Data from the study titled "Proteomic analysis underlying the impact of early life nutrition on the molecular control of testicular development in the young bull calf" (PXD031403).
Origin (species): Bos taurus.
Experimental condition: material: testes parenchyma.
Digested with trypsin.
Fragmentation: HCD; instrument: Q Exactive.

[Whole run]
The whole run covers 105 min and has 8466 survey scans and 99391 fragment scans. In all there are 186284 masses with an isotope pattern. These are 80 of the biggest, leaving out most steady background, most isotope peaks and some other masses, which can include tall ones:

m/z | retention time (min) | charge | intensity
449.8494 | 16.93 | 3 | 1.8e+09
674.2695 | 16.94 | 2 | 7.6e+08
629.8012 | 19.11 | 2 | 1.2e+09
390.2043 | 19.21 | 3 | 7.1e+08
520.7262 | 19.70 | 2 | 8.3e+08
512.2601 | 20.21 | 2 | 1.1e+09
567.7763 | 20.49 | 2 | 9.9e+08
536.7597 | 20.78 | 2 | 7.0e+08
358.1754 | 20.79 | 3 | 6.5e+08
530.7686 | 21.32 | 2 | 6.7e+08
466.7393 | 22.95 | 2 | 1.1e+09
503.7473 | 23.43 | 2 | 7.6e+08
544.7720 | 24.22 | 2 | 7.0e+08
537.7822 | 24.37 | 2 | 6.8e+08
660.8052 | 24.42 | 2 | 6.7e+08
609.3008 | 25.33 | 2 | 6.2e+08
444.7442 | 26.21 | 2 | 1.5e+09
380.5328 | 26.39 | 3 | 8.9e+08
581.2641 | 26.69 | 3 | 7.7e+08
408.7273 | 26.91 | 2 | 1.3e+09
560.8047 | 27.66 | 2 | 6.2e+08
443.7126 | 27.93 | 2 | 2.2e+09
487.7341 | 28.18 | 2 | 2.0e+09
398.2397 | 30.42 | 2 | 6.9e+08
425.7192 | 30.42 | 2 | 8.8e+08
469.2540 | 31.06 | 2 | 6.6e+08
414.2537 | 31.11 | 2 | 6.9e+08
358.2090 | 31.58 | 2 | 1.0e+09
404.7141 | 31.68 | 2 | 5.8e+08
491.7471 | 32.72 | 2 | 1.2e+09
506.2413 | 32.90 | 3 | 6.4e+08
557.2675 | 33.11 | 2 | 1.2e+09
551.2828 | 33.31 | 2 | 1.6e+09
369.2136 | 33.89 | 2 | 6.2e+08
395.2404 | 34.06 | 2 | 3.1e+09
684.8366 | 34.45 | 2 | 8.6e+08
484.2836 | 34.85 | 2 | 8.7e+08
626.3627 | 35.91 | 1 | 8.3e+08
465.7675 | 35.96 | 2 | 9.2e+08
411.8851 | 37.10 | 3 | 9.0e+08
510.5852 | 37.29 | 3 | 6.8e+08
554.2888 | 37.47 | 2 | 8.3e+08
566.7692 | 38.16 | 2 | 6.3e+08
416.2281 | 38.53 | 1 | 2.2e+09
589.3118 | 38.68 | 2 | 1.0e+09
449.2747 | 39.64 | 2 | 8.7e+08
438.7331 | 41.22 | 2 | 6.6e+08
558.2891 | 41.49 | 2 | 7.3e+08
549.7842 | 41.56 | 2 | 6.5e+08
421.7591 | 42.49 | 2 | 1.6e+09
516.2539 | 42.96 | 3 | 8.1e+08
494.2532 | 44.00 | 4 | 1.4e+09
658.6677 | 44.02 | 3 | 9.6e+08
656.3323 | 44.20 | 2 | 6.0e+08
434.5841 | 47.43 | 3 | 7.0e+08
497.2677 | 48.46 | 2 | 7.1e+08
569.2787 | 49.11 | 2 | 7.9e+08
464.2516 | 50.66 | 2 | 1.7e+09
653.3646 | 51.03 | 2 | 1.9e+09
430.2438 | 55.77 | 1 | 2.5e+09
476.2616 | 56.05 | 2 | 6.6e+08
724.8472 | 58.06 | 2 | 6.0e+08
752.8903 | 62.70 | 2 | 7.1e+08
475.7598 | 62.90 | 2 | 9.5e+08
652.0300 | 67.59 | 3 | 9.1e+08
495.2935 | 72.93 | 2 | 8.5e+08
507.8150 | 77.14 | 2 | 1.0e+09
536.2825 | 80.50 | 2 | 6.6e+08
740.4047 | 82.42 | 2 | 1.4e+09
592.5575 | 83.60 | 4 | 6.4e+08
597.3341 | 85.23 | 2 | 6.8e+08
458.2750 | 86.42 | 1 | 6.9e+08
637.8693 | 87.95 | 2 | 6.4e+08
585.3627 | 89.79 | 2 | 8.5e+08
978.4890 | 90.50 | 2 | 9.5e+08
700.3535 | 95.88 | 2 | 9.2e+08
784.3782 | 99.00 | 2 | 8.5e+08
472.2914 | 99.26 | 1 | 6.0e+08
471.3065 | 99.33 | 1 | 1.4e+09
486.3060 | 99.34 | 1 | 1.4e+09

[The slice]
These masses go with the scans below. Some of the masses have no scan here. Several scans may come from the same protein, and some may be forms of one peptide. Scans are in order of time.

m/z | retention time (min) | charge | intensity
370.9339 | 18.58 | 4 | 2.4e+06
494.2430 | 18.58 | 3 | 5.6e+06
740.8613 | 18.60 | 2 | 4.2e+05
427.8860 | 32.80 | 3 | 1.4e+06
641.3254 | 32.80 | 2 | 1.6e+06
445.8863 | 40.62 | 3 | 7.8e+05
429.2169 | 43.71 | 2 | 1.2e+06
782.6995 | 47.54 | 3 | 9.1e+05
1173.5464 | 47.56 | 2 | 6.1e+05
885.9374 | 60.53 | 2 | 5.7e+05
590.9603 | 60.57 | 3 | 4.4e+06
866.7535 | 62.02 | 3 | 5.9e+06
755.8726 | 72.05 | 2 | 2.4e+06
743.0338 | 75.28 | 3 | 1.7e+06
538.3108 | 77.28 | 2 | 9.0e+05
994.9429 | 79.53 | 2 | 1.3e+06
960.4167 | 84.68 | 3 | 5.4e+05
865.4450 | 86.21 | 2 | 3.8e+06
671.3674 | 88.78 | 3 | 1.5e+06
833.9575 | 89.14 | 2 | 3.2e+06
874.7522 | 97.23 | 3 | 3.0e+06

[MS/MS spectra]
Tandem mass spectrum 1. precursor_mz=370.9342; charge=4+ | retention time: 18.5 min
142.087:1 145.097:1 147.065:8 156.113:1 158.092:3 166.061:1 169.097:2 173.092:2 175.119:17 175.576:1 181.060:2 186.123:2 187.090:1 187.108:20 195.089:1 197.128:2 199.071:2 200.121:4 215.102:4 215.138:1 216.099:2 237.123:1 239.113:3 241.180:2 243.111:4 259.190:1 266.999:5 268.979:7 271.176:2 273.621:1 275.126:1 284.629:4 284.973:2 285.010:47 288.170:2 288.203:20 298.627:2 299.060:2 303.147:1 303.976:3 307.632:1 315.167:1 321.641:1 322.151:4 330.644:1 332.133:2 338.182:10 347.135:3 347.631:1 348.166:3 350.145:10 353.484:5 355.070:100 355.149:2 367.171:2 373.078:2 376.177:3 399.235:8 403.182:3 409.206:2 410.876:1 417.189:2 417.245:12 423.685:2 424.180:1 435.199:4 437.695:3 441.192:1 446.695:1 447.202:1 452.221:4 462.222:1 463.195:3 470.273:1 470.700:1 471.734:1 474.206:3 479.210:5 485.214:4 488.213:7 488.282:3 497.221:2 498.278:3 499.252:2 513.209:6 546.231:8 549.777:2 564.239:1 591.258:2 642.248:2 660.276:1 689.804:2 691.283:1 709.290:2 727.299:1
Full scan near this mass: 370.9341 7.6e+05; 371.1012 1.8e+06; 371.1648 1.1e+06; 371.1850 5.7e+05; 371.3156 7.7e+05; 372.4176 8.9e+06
Potential peptides:
1) DVSQHHTSTAELR (confident, 99%)
Labelled peaks:
m/z 175.119: y1
m/z 288.203: y2
m/z 417.245: y3
m/z 488.282: y4
m/z 215.102: b2
m/z 403.182: b7++
m/z 446.695: b8++
m/z 497.221: b9++
m/z 158.092: y1-NH3
m/z 271.176: y2-NH3
m/z 399.235: y3-H2O
m/z 200.121: y3-H2O++
m/z 470.273: y4-H2O
m/z 275.126: b5-H2O++
m/z 437.695: b8-H2O++
m/z 488.213: b9-H2O++
m/z 187.108: a2
m/z 315.167: internal VSQ

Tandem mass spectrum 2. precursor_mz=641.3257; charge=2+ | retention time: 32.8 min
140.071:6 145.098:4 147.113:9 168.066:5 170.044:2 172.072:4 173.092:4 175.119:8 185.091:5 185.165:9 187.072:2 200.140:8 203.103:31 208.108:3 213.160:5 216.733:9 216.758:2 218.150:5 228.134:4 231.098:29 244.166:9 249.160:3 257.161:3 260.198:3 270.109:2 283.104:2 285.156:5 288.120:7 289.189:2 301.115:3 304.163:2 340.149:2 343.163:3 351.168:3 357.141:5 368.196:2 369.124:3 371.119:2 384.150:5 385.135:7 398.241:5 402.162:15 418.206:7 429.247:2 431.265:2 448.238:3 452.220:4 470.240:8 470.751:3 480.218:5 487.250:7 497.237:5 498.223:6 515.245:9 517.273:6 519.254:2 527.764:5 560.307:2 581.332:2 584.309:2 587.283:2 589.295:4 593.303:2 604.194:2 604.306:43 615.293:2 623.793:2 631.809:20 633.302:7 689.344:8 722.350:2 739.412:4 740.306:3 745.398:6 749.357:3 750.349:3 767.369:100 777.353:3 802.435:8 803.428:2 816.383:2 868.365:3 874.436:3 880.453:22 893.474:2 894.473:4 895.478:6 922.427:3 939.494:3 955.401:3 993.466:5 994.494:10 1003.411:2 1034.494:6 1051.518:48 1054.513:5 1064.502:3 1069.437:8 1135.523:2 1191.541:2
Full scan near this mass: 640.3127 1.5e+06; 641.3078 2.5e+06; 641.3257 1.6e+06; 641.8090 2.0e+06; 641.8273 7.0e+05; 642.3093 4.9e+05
Potential peptides:
1) NLDHIEEAAAAK (confident, 99%)
Labelled peaks:
m/z 147.113: y1
m/z 218.150: y2
m/z 289.189: y3
m/z 431.265: y5
m/z 560.307: y6
m/z 689.344: y7
m/z 802.435: y8
m/z 939.494: y9
m/z 470.240: y9++
m/z 1054.513: y10
m/z 527.764: y10++
m/z 584.309: y11++
m/z 228.134: b2
m/z 343.163: b3
m/z 480.218: b4
m/z 593.303: b5
m/z 722.350: b6
m/z 922.427: b8
m/z 993.466: b9
m/z 497.237: b9++
m/z 1064.502: b10
m/z 1135.523: b11
m/z 519.254: y10-NH3++
m/z 200.140: a2
Probable co-eluting peptide: TEGNIYSVNER (2+, m/z 641.31): y1 175.119, b2 231.098, b3 288.120, y2 304.163, b4 402.162, y3 418.206, b5 515.245, y4 517.273, y5 604.306, y6 767.369, y7 880.453, y8 994.494, y9 1051.518

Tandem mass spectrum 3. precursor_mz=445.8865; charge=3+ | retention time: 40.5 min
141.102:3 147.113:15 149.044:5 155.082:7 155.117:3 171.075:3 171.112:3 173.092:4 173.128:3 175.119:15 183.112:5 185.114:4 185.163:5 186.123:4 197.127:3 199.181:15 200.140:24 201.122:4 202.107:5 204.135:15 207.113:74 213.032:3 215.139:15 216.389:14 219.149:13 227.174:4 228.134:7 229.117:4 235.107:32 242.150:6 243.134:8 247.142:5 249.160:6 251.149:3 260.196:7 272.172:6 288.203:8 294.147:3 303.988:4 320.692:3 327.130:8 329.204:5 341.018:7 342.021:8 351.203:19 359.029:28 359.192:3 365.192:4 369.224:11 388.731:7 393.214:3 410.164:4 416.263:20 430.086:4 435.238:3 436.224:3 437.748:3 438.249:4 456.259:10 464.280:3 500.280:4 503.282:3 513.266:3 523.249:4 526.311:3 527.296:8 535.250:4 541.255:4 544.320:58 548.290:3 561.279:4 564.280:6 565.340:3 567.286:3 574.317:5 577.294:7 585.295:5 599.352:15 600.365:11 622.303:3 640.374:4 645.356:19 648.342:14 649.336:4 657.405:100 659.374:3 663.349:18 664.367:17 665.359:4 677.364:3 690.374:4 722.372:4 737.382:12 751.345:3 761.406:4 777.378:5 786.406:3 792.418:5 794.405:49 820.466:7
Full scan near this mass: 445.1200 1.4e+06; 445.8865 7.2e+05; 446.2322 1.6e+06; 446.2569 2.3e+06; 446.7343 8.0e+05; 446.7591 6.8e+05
Potential peptides:
1) NLHWAEESPPR (fairly confident, 90%)
Labelled peaks:
m/z 175.119: y1
m/z 272.172: y2
m/z 369.224: y3
m/z 185.114: y3++
m/z 456.259: y4
m/z 585.295: y5
m/z 228.134: b2
m/z 365.192: b3
m/z 622.303: b5
m/z 751.345: b6
m/z 438.249: y4-H2O
m/z 567.286: y5-H2O
m/z 200.140: a2
Probable co-eluting peptide: VFAAGADIK (2+, m/z 446.25): y1 147.113, b2 247.142, y2 260.196, y5 503.282, y6 574.317, y7 645.356, y8 792.418

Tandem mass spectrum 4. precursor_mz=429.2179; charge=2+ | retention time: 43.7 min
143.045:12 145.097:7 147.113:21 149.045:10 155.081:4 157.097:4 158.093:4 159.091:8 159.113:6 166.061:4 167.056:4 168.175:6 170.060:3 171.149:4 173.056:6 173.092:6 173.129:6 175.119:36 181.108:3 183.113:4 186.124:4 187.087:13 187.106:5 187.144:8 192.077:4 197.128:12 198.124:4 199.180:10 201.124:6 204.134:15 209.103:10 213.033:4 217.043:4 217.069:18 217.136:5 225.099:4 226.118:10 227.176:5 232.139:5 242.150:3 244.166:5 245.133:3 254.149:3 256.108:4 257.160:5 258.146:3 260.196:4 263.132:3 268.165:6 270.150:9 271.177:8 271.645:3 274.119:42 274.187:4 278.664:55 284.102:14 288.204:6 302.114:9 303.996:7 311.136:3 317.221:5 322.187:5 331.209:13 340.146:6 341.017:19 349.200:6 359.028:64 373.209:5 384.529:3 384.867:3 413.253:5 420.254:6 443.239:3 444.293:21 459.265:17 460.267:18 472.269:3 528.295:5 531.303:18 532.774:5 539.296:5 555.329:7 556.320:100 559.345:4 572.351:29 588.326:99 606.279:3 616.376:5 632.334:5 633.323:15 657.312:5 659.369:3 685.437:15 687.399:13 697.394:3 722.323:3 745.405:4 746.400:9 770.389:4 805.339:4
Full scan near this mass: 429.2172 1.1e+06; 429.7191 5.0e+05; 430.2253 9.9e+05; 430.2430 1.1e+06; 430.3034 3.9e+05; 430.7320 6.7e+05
Potential peptides:
1) DWPQVGR (confident, 98%)
Labelled peaks:
m/z 175.119: y1
m/z 232.139: y2
m/z 331.209: y3
m/z 459.265: y4
m/z 556.320: y5
m/z 278.664: y5++
m/z 302.114: b2
m/z 158.093: y1-NH3
m/z 539.296: y5-NH3
m/z 270.150: y5-NH3++
m/z 284.102: b2-H2O
m/z 274.119: a2
m/z 159.091: imm. W

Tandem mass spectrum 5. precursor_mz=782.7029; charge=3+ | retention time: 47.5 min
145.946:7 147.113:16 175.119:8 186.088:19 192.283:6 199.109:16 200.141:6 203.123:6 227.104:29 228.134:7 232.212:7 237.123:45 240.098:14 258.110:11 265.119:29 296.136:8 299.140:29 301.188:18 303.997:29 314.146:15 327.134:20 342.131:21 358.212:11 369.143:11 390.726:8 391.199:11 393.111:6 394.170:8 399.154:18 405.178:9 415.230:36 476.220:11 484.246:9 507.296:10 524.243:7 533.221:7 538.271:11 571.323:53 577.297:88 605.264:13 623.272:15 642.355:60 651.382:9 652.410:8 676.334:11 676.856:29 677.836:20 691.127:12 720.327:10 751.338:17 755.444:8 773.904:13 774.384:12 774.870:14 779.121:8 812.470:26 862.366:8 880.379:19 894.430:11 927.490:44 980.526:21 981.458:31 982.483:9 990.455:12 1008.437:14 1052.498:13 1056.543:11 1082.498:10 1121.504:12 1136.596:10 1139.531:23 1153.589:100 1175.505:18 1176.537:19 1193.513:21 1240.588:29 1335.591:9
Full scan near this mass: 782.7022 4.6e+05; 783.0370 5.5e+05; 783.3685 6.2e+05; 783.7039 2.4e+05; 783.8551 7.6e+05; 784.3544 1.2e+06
Potential peptides:
1) TYASAEQEQGQPEDGLAGVGGPGK (confident, 99%)
Labelled peaks:
m/z 147.113: y1
m/z 301.188: y3
m/z 358.212: y4
m/z 415.230: y5
m/z 571.323: y7
m/z 642.355: y8
m/z 755.444: y9
m/z 812.470: y10
m/z 927.490: y11
m/z 1056.543: y12
m/z 1153.589: y13
m/z 577.297: y13++
m/z 265.119: b2
m/z 623.272: b6
m/z 751.338: b7
m/z 880.379: b8
m/z 1008.437: b9
m/z 1193.513: b11
m/z 405.178: b4-H2O
m/z 476.220: b5-H2O
m/z 605.264: b6-H2O
m/z 862.366: b8-H2O
m/z 1175.505: b11-H2O
m/z 237.123: a2
m/z 186.088: internal QG
m/z 199.109: internal PE-CO
m/z 227.104: internal PE
m/z 228.134: internal AGV
m/z 240.098: internal EQ-H2O
m/z 258.110: internal EQ
m/z 314.146: internal QGQ
m/z 342.131: internal PED
m/z 399.154: internal PEDG

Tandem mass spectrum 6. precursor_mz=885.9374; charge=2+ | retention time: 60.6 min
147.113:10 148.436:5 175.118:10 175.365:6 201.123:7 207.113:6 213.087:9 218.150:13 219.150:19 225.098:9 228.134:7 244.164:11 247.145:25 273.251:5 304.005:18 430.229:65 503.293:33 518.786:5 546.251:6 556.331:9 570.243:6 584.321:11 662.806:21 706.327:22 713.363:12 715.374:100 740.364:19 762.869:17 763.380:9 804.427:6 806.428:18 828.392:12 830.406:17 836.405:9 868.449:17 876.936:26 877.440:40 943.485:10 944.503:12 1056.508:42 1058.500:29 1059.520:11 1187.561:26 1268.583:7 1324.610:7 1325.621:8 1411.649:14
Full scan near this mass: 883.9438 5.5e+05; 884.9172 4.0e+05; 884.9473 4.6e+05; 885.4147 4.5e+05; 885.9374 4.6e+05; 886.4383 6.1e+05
Potential peptides:
1) VFLSHEDLDPDSIQR (confident, 99%)
Labelled peaks:
m/z 175.118: y1
m/z 503.293: y4
m/z 715.374: y6
m/z 830.406: y7
m/z 943.485: y8
m/z 1058.500: y9
m/z 1187.561: y10
m/z 1324.610: y11
m/z 662.806: y11++
m/z 1411.649: y12
m/z 706.327: y12++
m/z 762.869: y13++
m/z 836.405: y14++
m/z 247.145: b2
m/z 584.321: b5
m/z 713.363: b6
m/z 828.392: b7
m/z 1056.508: b9
m/z 1268.583: b11
m/z 219.150: a2
m/z 876.936: precursor-H2O++
m/z 201.123: internal LS
m/z 213.087: internal DP
m/z 225.098: internal SH
m/z 877.440: precursor-H2O++ 13C
m/z 1325.621: y11 13C

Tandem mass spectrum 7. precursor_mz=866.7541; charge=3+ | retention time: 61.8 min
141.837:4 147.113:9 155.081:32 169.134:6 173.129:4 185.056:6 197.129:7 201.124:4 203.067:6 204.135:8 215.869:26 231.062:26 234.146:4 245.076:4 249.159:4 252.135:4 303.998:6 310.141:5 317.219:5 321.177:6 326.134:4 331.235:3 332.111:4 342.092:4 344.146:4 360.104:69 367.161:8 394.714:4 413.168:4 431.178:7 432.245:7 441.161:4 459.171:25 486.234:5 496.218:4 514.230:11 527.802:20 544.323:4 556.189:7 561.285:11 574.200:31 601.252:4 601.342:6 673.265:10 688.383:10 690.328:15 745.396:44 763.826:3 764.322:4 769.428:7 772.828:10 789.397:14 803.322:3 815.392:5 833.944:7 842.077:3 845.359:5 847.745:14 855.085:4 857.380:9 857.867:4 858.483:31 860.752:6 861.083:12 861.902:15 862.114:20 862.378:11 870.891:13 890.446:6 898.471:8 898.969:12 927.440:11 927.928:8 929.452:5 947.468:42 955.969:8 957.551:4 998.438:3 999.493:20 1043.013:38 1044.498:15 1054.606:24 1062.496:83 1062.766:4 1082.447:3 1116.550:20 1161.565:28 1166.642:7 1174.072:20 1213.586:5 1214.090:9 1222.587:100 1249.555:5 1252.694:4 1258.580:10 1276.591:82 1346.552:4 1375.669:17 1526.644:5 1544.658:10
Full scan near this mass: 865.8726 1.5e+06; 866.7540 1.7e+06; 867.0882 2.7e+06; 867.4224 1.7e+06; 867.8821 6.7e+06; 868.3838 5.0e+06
Potential peptides:
1) GPPDFSSDEEREPTPVLGSGAAVAGR (confident, 99%)
Labelled peaks:
m/z 544.323: y6
m/z 601.342: y7
m/z 688.383: y8
m/z 745.396: y9
m/z 858.483: y10
m/z 957.551: y11
m/z 1054.606: y12
m/z 527.802: y12++
m/z 1252.694: y14
m/z 769.428: y16++
m/z 833.944: y17++
m/z 898.471: y18++
m/z 955.969: y19++
m/z 999.493: y20++
m/z 1043.013: y21++
m/z 1116.550: y22++
m/z 1174.072: y23++
m/z 1222.587: y24++
m/z 815.392: y24+++
m/z 847.745: y25+++
m/z 155.081: b2
m/z 252.135: b3
m/z 367.161: b4
m/z 514.230: b5
m/z 601.252: b6
m/z 803.322: b8
m/z 1346.552: b12
m/z 1544.658: b14
m/z 772.828: b14++
m/z 870.891: b16++
m/z 927.440: b17++
m/z 947.468: y19-NH3++
m/z 1213.586: y24-H2O++
m/z 1214.090: y24-NH3++
m/z 496.218: b5-H2O
m/z 1526.644: b14-H2O
m/z 763.826: b14-H2O++
m/z 764.322: b14-NH3++
m/z 862.378: b16-NH3++
m/z 486.234: a5
m/z 860.752: precursor-H2O+++
m/z 861.083: precursor-NH3+++
m/z 169.134: internal PV-CO
m/z 185.056: internal SD-H2O
m/z 197.129: internal PV
m/z 203.067: internal SD
m/z 245.076: internal DE
m/z 310.141: internal PPD
m/z 332.111: internal SDE
m/z 898.969: y18++ 13C

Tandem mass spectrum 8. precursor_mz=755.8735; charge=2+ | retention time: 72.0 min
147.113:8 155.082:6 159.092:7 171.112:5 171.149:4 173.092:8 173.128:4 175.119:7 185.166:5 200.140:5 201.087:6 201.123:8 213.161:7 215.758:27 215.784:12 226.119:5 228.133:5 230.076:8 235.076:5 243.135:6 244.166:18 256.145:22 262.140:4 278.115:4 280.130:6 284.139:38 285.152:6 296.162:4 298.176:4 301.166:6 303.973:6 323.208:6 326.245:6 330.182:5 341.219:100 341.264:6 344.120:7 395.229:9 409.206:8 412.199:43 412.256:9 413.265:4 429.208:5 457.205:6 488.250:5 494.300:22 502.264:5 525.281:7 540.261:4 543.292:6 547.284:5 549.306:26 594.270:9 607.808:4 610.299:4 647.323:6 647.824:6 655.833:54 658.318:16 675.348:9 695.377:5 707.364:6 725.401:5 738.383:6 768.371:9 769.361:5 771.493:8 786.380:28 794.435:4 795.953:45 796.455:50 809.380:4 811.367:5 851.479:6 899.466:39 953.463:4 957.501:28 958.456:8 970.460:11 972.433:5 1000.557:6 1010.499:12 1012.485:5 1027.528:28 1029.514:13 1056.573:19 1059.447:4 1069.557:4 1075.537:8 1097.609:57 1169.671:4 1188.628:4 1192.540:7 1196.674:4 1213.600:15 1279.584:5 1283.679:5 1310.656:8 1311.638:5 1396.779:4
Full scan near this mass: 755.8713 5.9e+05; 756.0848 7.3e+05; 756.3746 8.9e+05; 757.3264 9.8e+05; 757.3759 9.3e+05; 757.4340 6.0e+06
Potential peptides:
1) EAPWQIQDMAPPK (confident, 99%)
Labelled peaks:
m/z 147.113: y1
m/z 244.166: y2
m/z 341.219: y3
m/z 412.256: y4
m/z 543.292: y5
m/z 658.318: y6
m/z 786.380: y7
m/z 899.466: y8
m/z 1027.528: y9
m/z 1213.600: y10
m/z 1310.656: y11
m/z 655.833: y11++
m/z 201.087: b2
m/z 323.208: y3-H2O
m/z 395.229: y4-NH3
m/z 768.371: y7-H2O
m/z 769.361: y7-NH3
m/z 1010.499: y9-NH3
m/z 647.323: y11-NH3++
m/z 280.130: b3-H2O
m/z 594.270: b5-H2O
m/z 173.092: a2
m/z 412.199: internal PWQ
m/z 525.281: internal PWQI
m/z 159.092: imm. W
m/z 647.824: y11-NH3++ 13C

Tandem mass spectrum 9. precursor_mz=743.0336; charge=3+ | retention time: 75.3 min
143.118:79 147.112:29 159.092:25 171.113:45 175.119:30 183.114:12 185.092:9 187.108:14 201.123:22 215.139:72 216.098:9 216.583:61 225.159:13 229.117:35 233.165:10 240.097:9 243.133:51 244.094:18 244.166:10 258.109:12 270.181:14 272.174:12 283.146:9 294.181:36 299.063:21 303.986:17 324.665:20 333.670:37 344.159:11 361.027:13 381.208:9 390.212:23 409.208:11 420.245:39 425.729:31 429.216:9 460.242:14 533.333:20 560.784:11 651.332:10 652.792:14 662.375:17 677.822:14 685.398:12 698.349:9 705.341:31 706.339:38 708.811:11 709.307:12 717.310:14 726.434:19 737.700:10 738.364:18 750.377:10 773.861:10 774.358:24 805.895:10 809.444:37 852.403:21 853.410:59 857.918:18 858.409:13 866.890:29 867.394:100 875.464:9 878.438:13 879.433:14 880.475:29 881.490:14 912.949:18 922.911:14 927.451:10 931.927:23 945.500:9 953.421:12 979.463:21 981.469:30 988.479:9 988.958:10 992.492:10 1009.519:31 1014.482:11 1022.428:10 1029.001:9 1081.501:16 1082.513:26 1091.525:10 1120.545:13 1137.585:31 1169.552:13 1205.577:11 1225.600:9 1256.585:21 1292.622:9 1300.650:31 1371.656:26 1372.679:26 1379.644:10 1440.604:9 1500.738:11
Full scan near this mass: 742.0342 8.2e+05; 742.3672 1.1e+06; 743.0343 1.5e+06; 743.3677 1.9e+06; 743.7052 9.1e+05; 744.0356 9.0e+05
Potential peptides:
1) GIVDQSQQAYQEAFEISK[Carboxymethyl]K (leaning, 70%)
Labelled peaks:
m/z 147.112: y1
m/z 420.245: y3
m/z 533.333: y4
m/z 662.375: y5
m/z 809.444: y6
m/z 880.475: y7
m/z 1009.519: y8
m/z 1137.585: y9
m/z 1300.650: y10
m/z 1371.656: y11
m/z 750.377: y12++
m/z 857.918: y14++
m/z 979.463: y16++
m/z 1029.001: y17++
m/z 171.113: b2
m/z 270.181: b3
m/z 927.451: b9
m/z 992.492: y8-NH3
m/z 1120.545: y9-NH3
m/z 560.784: y9-NH3++
m/z 677.822: y11-NH3++
m/z 805.895: y13-NH3++
m/z 912.949: y15-H2O++
m/z 143.118: a2
m/z 344.159: internal QSQ

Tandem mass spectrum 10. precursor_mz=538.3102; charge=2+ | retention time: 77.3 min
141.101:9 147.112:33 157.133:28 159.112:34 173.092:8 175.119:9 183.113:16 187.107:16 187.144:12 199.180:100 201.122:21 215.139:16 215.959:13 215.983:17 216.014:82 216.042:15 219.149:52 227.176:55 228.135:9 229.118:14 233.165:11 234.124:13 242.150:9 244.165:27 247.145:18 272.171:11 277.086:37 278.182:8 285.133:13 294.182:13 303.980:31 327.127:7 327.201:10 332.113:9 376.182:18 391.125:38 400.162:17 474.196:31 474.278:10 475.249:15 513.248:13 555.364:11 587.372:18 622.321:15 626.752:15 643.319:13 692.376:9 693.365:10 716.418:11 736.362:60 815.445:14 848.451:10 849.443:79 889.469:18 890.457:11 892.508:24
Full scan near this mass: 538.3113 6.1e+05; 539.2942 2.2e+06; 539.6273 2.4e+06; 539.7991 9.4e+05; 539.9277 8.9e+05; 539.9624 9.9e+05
Potential peptides:
1) LLINFVNDK (confident, 99%)
Labelled peaks:
m/z 147.112: y1
m/z 376.182: y3
m/z 475.249: y4
m/z 622.321: y5
m/z 736.362: y6
m/z 849.443: y7
m/z 227.176: b2
m/z 199.180: a2
Probable co-eluting peptide: FHDIISDAEIEVVK (3+, m/z 538.95): b2 285.133, b3 400.162, b4 513.248, y5 587.372, y6 716.418

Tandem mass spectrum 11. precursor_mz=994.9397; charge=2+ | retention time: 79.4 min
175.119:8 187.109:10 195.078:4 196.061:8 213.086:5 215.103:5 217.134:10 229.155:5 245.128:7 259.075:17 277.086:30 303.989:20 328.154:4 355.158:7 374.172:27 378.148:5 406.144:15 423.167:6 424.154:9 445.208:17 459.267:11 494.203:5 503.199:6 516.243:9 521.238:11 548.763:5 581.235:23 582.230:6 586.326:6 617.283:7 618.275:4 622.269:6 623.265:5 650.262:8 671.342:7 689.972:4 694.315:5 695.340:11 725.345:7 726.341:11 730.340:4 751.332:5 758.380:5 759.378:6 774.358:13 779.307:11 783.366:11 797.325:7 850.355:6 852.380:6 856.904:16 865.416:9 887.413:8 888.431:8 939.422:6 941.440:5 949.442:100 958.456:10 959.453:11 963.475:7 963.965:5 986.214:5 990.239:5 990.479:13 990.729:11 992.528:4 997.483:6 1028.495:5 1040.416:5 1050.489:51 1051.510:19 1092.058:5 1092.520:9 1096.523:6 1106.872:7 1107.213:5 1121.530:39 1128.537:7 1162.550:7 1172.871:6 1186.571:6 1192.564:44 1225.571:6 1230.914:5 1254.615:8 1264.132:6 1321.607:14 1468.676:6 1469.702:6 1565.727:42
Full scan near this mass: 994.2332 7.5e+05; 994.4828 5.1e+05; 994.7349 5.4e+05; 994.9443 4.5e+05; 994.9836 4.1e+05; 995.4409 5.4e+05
Potential peptides: no confident match

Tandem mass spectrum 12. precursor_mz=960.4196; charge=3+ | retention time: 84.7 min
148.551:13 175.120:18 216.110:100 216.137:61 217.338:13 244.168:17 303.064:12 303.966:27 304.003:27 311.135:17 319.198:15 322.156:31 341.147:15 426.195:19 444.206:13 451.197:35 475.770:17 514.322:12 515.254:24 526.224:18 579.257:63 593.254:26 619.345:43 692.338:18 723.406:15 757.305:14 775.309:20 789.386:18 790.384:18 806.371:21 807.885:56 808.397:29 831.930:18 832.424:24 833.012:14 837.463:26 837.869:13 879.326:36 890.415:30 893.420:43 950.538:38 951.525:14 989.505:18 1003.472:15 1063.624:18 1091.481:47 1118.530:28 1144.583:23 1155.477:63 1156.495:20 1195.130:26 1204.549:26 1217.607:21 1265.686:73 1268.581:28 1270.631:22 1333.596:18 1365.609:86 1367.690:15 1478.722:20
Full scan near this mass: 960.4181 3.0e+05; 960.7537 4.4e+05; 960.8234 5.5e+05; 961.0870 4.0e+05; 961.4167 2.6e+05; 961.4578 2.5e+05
Potential peptides:
1) EAQNTC[Carbamidomethyl]AMLTTFNEIDM[Oxidation]SNIQEM[Oxidation]R (fairly confident, 90%)
Labelled peaks:
m/z 175.120: y1
m/z 322.156: y2
m/z 451.197: y3
m/z 579.257: y4
m/z 692.338: y5
m/z 806.371: y6
m/z 893.420: y7
m/z 1155.477: y9
m/z 1268.581: y10
m/z 775.309: b7
m/z 1091.481: y9-CH4SO
m/z 311.135: b3-H2O
m/z 526.224: b5-H2O
m/z 757.305: b7-H2O
Probable co-eluting peptide: RPQELVNLLSDPDQGVEVTGHFETAK (3+, m/z 960.49): y3 319.198, b7 837.463, y9 989.505, b9 1063.624, b11 1265.686

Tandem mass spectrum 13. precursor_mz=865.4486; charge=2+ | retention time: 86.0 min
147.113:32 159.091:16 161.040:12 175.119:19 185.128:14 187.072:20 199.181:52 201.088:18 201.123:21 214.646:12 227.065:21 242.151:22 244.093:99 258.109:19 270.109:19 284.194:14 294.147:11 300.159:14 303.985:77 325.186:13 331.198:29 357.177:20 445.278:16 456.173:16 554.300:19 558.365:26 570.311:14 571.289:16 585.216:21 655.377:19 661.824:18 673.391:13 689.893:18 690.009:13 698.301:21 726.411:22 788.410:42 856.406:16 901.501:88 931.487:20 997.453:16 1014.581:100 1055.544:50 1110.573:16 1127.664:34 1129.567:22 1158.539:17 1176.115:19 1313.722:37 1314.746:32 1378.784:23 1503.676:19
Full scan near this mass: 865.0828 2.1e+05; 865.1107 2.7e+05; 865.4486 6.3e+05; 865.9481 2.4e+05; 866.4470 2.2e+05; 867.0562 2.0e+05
Potential peptides:
1) ESAEGEIIIDDINIAK (confident, 99%)
Labelled peaks:
m/z 147.113: y1
m/z 445.278: y4
m/z 558.365: y5
m/z 673.391: y6
m/z 788.410: y7
m/z 901.501: y8
m/z 1014.581: y9
m/z 1127.664: y10
m/z 1313.722: y12
m/z 201.123: y2-NH3
m/z 655.377: y6-H2O
m/z 270.109: b3-H2O
m/z 456.173: b5-H2O
m/z 585.216: b6-H2O
m/z 698.301: b7-H2O
m/z 258.109: internal AEG
Probable co-eluting peptide: DQLQTFSEEHPVLLTEAPLNPSK (3+, m/z 865.11): b2 244.093, y3 331.198, b3 357.177, y7 726.411, y13 1378.784

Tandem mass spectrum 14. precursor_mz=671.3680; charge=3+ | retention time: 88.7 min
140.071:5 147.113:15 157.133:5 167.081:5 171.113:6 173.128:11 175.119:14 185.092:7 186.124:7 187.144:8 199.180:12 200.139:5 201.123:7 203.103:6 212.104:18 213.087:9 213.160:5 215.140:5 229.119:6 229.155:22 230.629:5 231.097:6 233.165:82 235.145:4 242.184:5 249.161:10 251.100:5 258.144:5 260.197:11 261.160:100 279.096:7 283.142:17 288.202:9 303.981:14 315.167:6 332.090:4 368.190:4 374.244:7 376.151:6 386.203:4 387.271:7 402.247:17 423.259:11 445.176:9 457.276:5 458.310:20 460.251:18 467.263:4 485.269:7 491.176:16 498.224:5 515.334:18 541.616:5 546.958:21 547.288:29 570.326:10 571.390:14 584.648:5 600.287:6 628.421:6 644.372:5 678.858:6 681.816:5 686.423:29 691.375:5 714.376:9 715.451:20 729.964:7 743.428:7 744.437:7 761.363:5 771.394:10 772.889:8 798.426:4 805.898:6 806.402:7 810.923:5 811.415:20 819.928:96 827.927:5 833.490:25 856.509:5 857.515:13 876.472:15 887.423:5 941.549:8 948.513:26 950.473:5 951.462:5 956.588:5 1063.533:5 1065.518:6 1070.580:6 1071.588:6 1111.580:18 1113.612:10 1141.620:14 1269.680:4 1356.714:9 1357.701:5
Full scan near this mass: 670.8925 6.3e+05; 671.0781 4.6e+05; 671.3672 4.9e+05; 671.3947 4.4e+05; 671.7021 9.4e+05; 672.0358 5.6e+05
Potential peptides:
1) FLIPNASQAESK[Carbamidomethyl]VFYLK (leaning, 70%)
Labelled peaks:
m/z 147.113: y1
m/z 260.197: y2
m/z 423.259: y3
m/z 570.326: y4
m/z 941.549: y7
m/z 1070.580: y8
m/z 1141.620: y9
m/z 1269.680: y10
m/z 1356.714: y11
m/z 678.858: y11++
m/z 714.376: y12++
m/z 771.394: y13++
m/z 819.928: y14++
m/z 876.472: y15++
m/z 584.648: y15+++
m/z 261.160: b2
m/z 374.244: b3
m/z 242.184: y2-H2O
m/z 810.923: y14-H2O++
m/z 811.415: y14-NH3++
m/z 233.165: a2
m/z 283.142: internal PNA
m/z 1071.588: y8 13C

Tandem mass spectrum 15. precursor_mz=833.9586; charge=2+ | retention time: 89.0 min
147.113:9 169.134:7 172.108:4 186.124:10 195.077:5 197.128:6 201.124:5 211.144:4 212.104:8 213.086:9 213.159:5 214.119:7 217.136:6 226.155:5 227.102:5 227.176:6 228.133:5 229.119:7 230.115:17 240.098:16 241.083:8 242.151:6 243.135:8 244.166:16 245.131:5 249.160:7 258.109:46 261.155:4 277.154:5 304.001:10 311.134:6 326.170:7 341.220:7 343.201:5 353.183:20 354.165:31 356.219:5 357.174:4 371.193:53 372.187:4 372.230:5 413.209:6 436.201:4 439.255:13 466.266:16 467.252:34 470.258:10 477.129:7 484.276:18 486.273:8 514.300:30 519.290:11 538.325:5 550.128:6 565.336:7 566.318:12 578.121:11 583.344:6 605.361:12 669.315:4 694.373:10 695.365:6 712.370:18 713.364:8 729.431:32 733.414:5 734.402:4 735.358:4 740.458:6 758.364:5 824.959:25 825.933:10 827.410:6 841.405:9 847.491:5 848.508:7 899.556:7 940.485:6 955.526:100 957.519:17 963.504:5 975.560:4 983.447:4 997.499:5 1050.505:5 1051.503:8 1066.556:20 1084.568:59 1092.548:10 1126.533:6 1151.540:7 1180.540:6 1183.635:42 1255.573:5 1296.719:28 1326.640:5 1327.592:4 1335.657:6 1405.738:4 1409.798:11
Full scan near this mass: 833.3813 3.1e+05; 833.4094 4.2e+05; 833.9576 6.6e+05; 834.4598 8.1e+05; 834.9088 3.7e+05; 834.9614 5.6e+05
Potential peptides:
1) LINSLYPPGQ[Deamidated]EPIPK (leaning, 75%)
2) LIN[Deamidated]SLYPPGQEPIPK (doubtful, 10%)
The doubt is over which residue is modified.
Labelled peaks under the best match:
m/z 147.113: y1
m/z 244.166: y2
m/z 583.344: y5
m/z 227.176: b2
m/z 341.220: b3
m/z 955.526: b9
m/z 1084.568: b10
m/z 226.155: y2-H2O
m/z 565.336: y5-H2O
m/z 566.318: y5-NH3
m/z 694.373: y6-H2O
m/z 695.365: y6-NH3
m/z 1066.556: b10-H2O
m/z 1405.738: b13-H2O
m/z 824.959: precursor-H2O++

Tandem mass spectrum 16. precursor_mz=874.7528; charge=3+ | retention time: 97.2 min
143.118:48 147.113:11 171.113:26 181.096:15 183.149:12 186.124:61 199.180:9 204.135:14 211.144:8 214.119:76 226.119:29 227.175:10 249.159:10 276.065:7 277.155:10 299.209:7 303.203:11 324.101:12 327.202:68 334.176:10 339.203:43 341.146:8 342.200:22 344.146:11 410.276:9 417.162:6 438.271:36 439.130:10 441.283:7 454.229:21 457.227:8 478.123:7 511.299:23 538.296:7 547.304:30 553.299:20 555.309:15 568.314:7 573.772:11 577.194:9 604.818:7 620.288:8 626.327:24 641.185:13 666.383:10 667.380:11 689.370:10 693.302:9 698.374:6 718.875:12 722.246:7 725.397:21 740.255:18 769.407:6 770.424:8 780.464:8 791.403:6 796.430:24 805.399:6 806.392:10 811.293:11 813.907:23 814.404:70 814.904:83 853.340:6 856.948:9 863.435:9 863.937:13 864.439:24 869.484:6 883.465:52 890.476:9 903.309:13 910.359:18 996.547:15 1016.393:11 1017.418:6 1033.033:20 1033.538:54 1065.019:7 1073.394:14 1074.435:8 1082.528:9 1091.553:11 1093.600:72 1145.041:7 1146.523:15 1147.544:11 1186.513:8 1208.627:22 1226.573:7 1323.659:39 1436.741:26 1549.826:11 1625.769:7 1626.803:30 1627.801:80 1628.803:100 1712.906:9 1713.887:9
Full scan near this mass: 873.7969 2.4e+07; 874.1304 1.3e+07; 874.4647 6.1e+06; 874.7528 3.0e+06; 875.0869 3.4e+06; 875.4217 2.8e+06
Potential peptides:
1) AVYC[Carbamidomethyl]DSDVYLLDDPLSAVDAHVGK (confident, 99%)
Labelled peaks:
m/z 147.113: y1
m/z 204.135: y2
m/z 303.203: y3
m/z 511.299: y5
m/z 626.327: y6
m/z 725.397: y7
m/z 796.430: y8
m/z 883.465: y9
m/z 996.547: y10
m/z 1093.600: y11
m/z 547.304: y11++
m/z 1208.627: y12
m/z 604.818: y12++
m/z 1323.659: y13
m/z 1436.741: y14
m/z 718.875: y14++
m/z 1549.826: y15
m/z 856.948: y16++
m/z 1065.019: y20++
m/z 1145.041: y21++
m/z 1226.573: y22++
m/z 171.113: b2
m/z 334.176: b3
m/z 811.293: b7
m/z 910.359: b8
m/z 1186.513: b10
m/z 186.124: y2-H2O
m/z 538.296: y11-H2O++
m/z 143.118: a2
m/z 342.200: internal LLD
m/z 344.146: internal LDD
m/z 417.162: internal DSDV
m/z 439.130: internal YC[Carbamidomethyl]D
m/z 457.227: internal LLDD
m/z 478.123: internal C[Carbamidomethyl]DSD

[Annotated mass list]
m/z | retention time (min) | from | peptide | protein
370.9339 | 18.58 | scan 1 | DVSQHHTSTAELR | ABCC1
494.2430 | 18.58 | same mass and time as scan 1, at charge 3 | DVSQHHTSTAELR | ABCC1
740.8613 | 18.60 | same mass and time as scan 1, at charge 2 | DVSQHHTSTAELR | ABCC1
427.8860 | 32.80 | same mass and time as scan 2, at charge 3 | NLDHIEEAAAAK | PDZD8
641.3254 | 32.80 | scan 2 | NLDHIEEAAAAK | PDZD8
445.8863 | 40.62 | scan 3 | NLHWAEESPPR | SLC25A46
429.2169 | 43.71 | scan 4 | DWPQVGR | ABCC1
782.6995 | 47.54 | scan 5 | TYASAEQEQGQPEDGLAGVGGPGK | ABCC1
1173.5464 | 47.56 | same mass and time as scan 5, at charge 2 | TYASAEQEQGQPEDGLAGVGGPGK | ABCC1
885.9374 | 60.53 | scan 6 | VFLSHEDLDPDSIQR | ABCC1
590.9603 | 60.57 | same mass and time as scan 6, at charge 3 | VFLSHEDLDPDSIQR | ABCC1
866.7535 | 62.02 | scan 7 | GPPDFSSDEEREPTPVLGSGAAVAGR | TMPO
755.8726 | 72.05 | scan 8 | EAPWQIQDMAPPK | ABCC1
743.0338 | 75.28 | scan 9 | GIVDQSQQAYQEAFEISK[Carboxymethyl]K (uncertain) | YWHAZ, if the peptide is right
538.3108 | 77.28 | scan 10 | LLINFVNDK | ABCC1
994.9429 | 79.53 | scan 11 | unknown | -
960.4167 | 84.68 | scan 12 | EAQNTC[Carbamidomethyl]AMLTTFNEIDM[Oxidation]SNIQEM[Oxidation]R | DLST
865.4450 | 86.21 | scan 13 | ESAEGEIIIDDINIAK | ABCC1
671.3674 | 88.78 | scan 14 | FLIPNASQAESK[Carbamidomethyl]VFYLK (uncertain) | YWHAZ, if the peptide is right
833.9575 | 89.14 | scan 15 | LINSLYPPGQ[Deamidated]EPIPK (site uncertain) | TAGLN3
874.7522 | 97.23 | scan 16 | AVYC[Carbamidomethyl]DSDVYLLDDPLSAVDAHVGK | ABCC1

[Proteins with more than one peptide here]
- Scans 1, 4, 5, 6, 8, 10, 13 and 16: 8 peptides of Multidrug resistance-associated protein 1 (ABCC1, Q8HXQ5). These scans cover residues 348-356, 618-632, 781-804, 868-891, 923-935, 1272-1291 and 1344-1359 of its 1530 residues.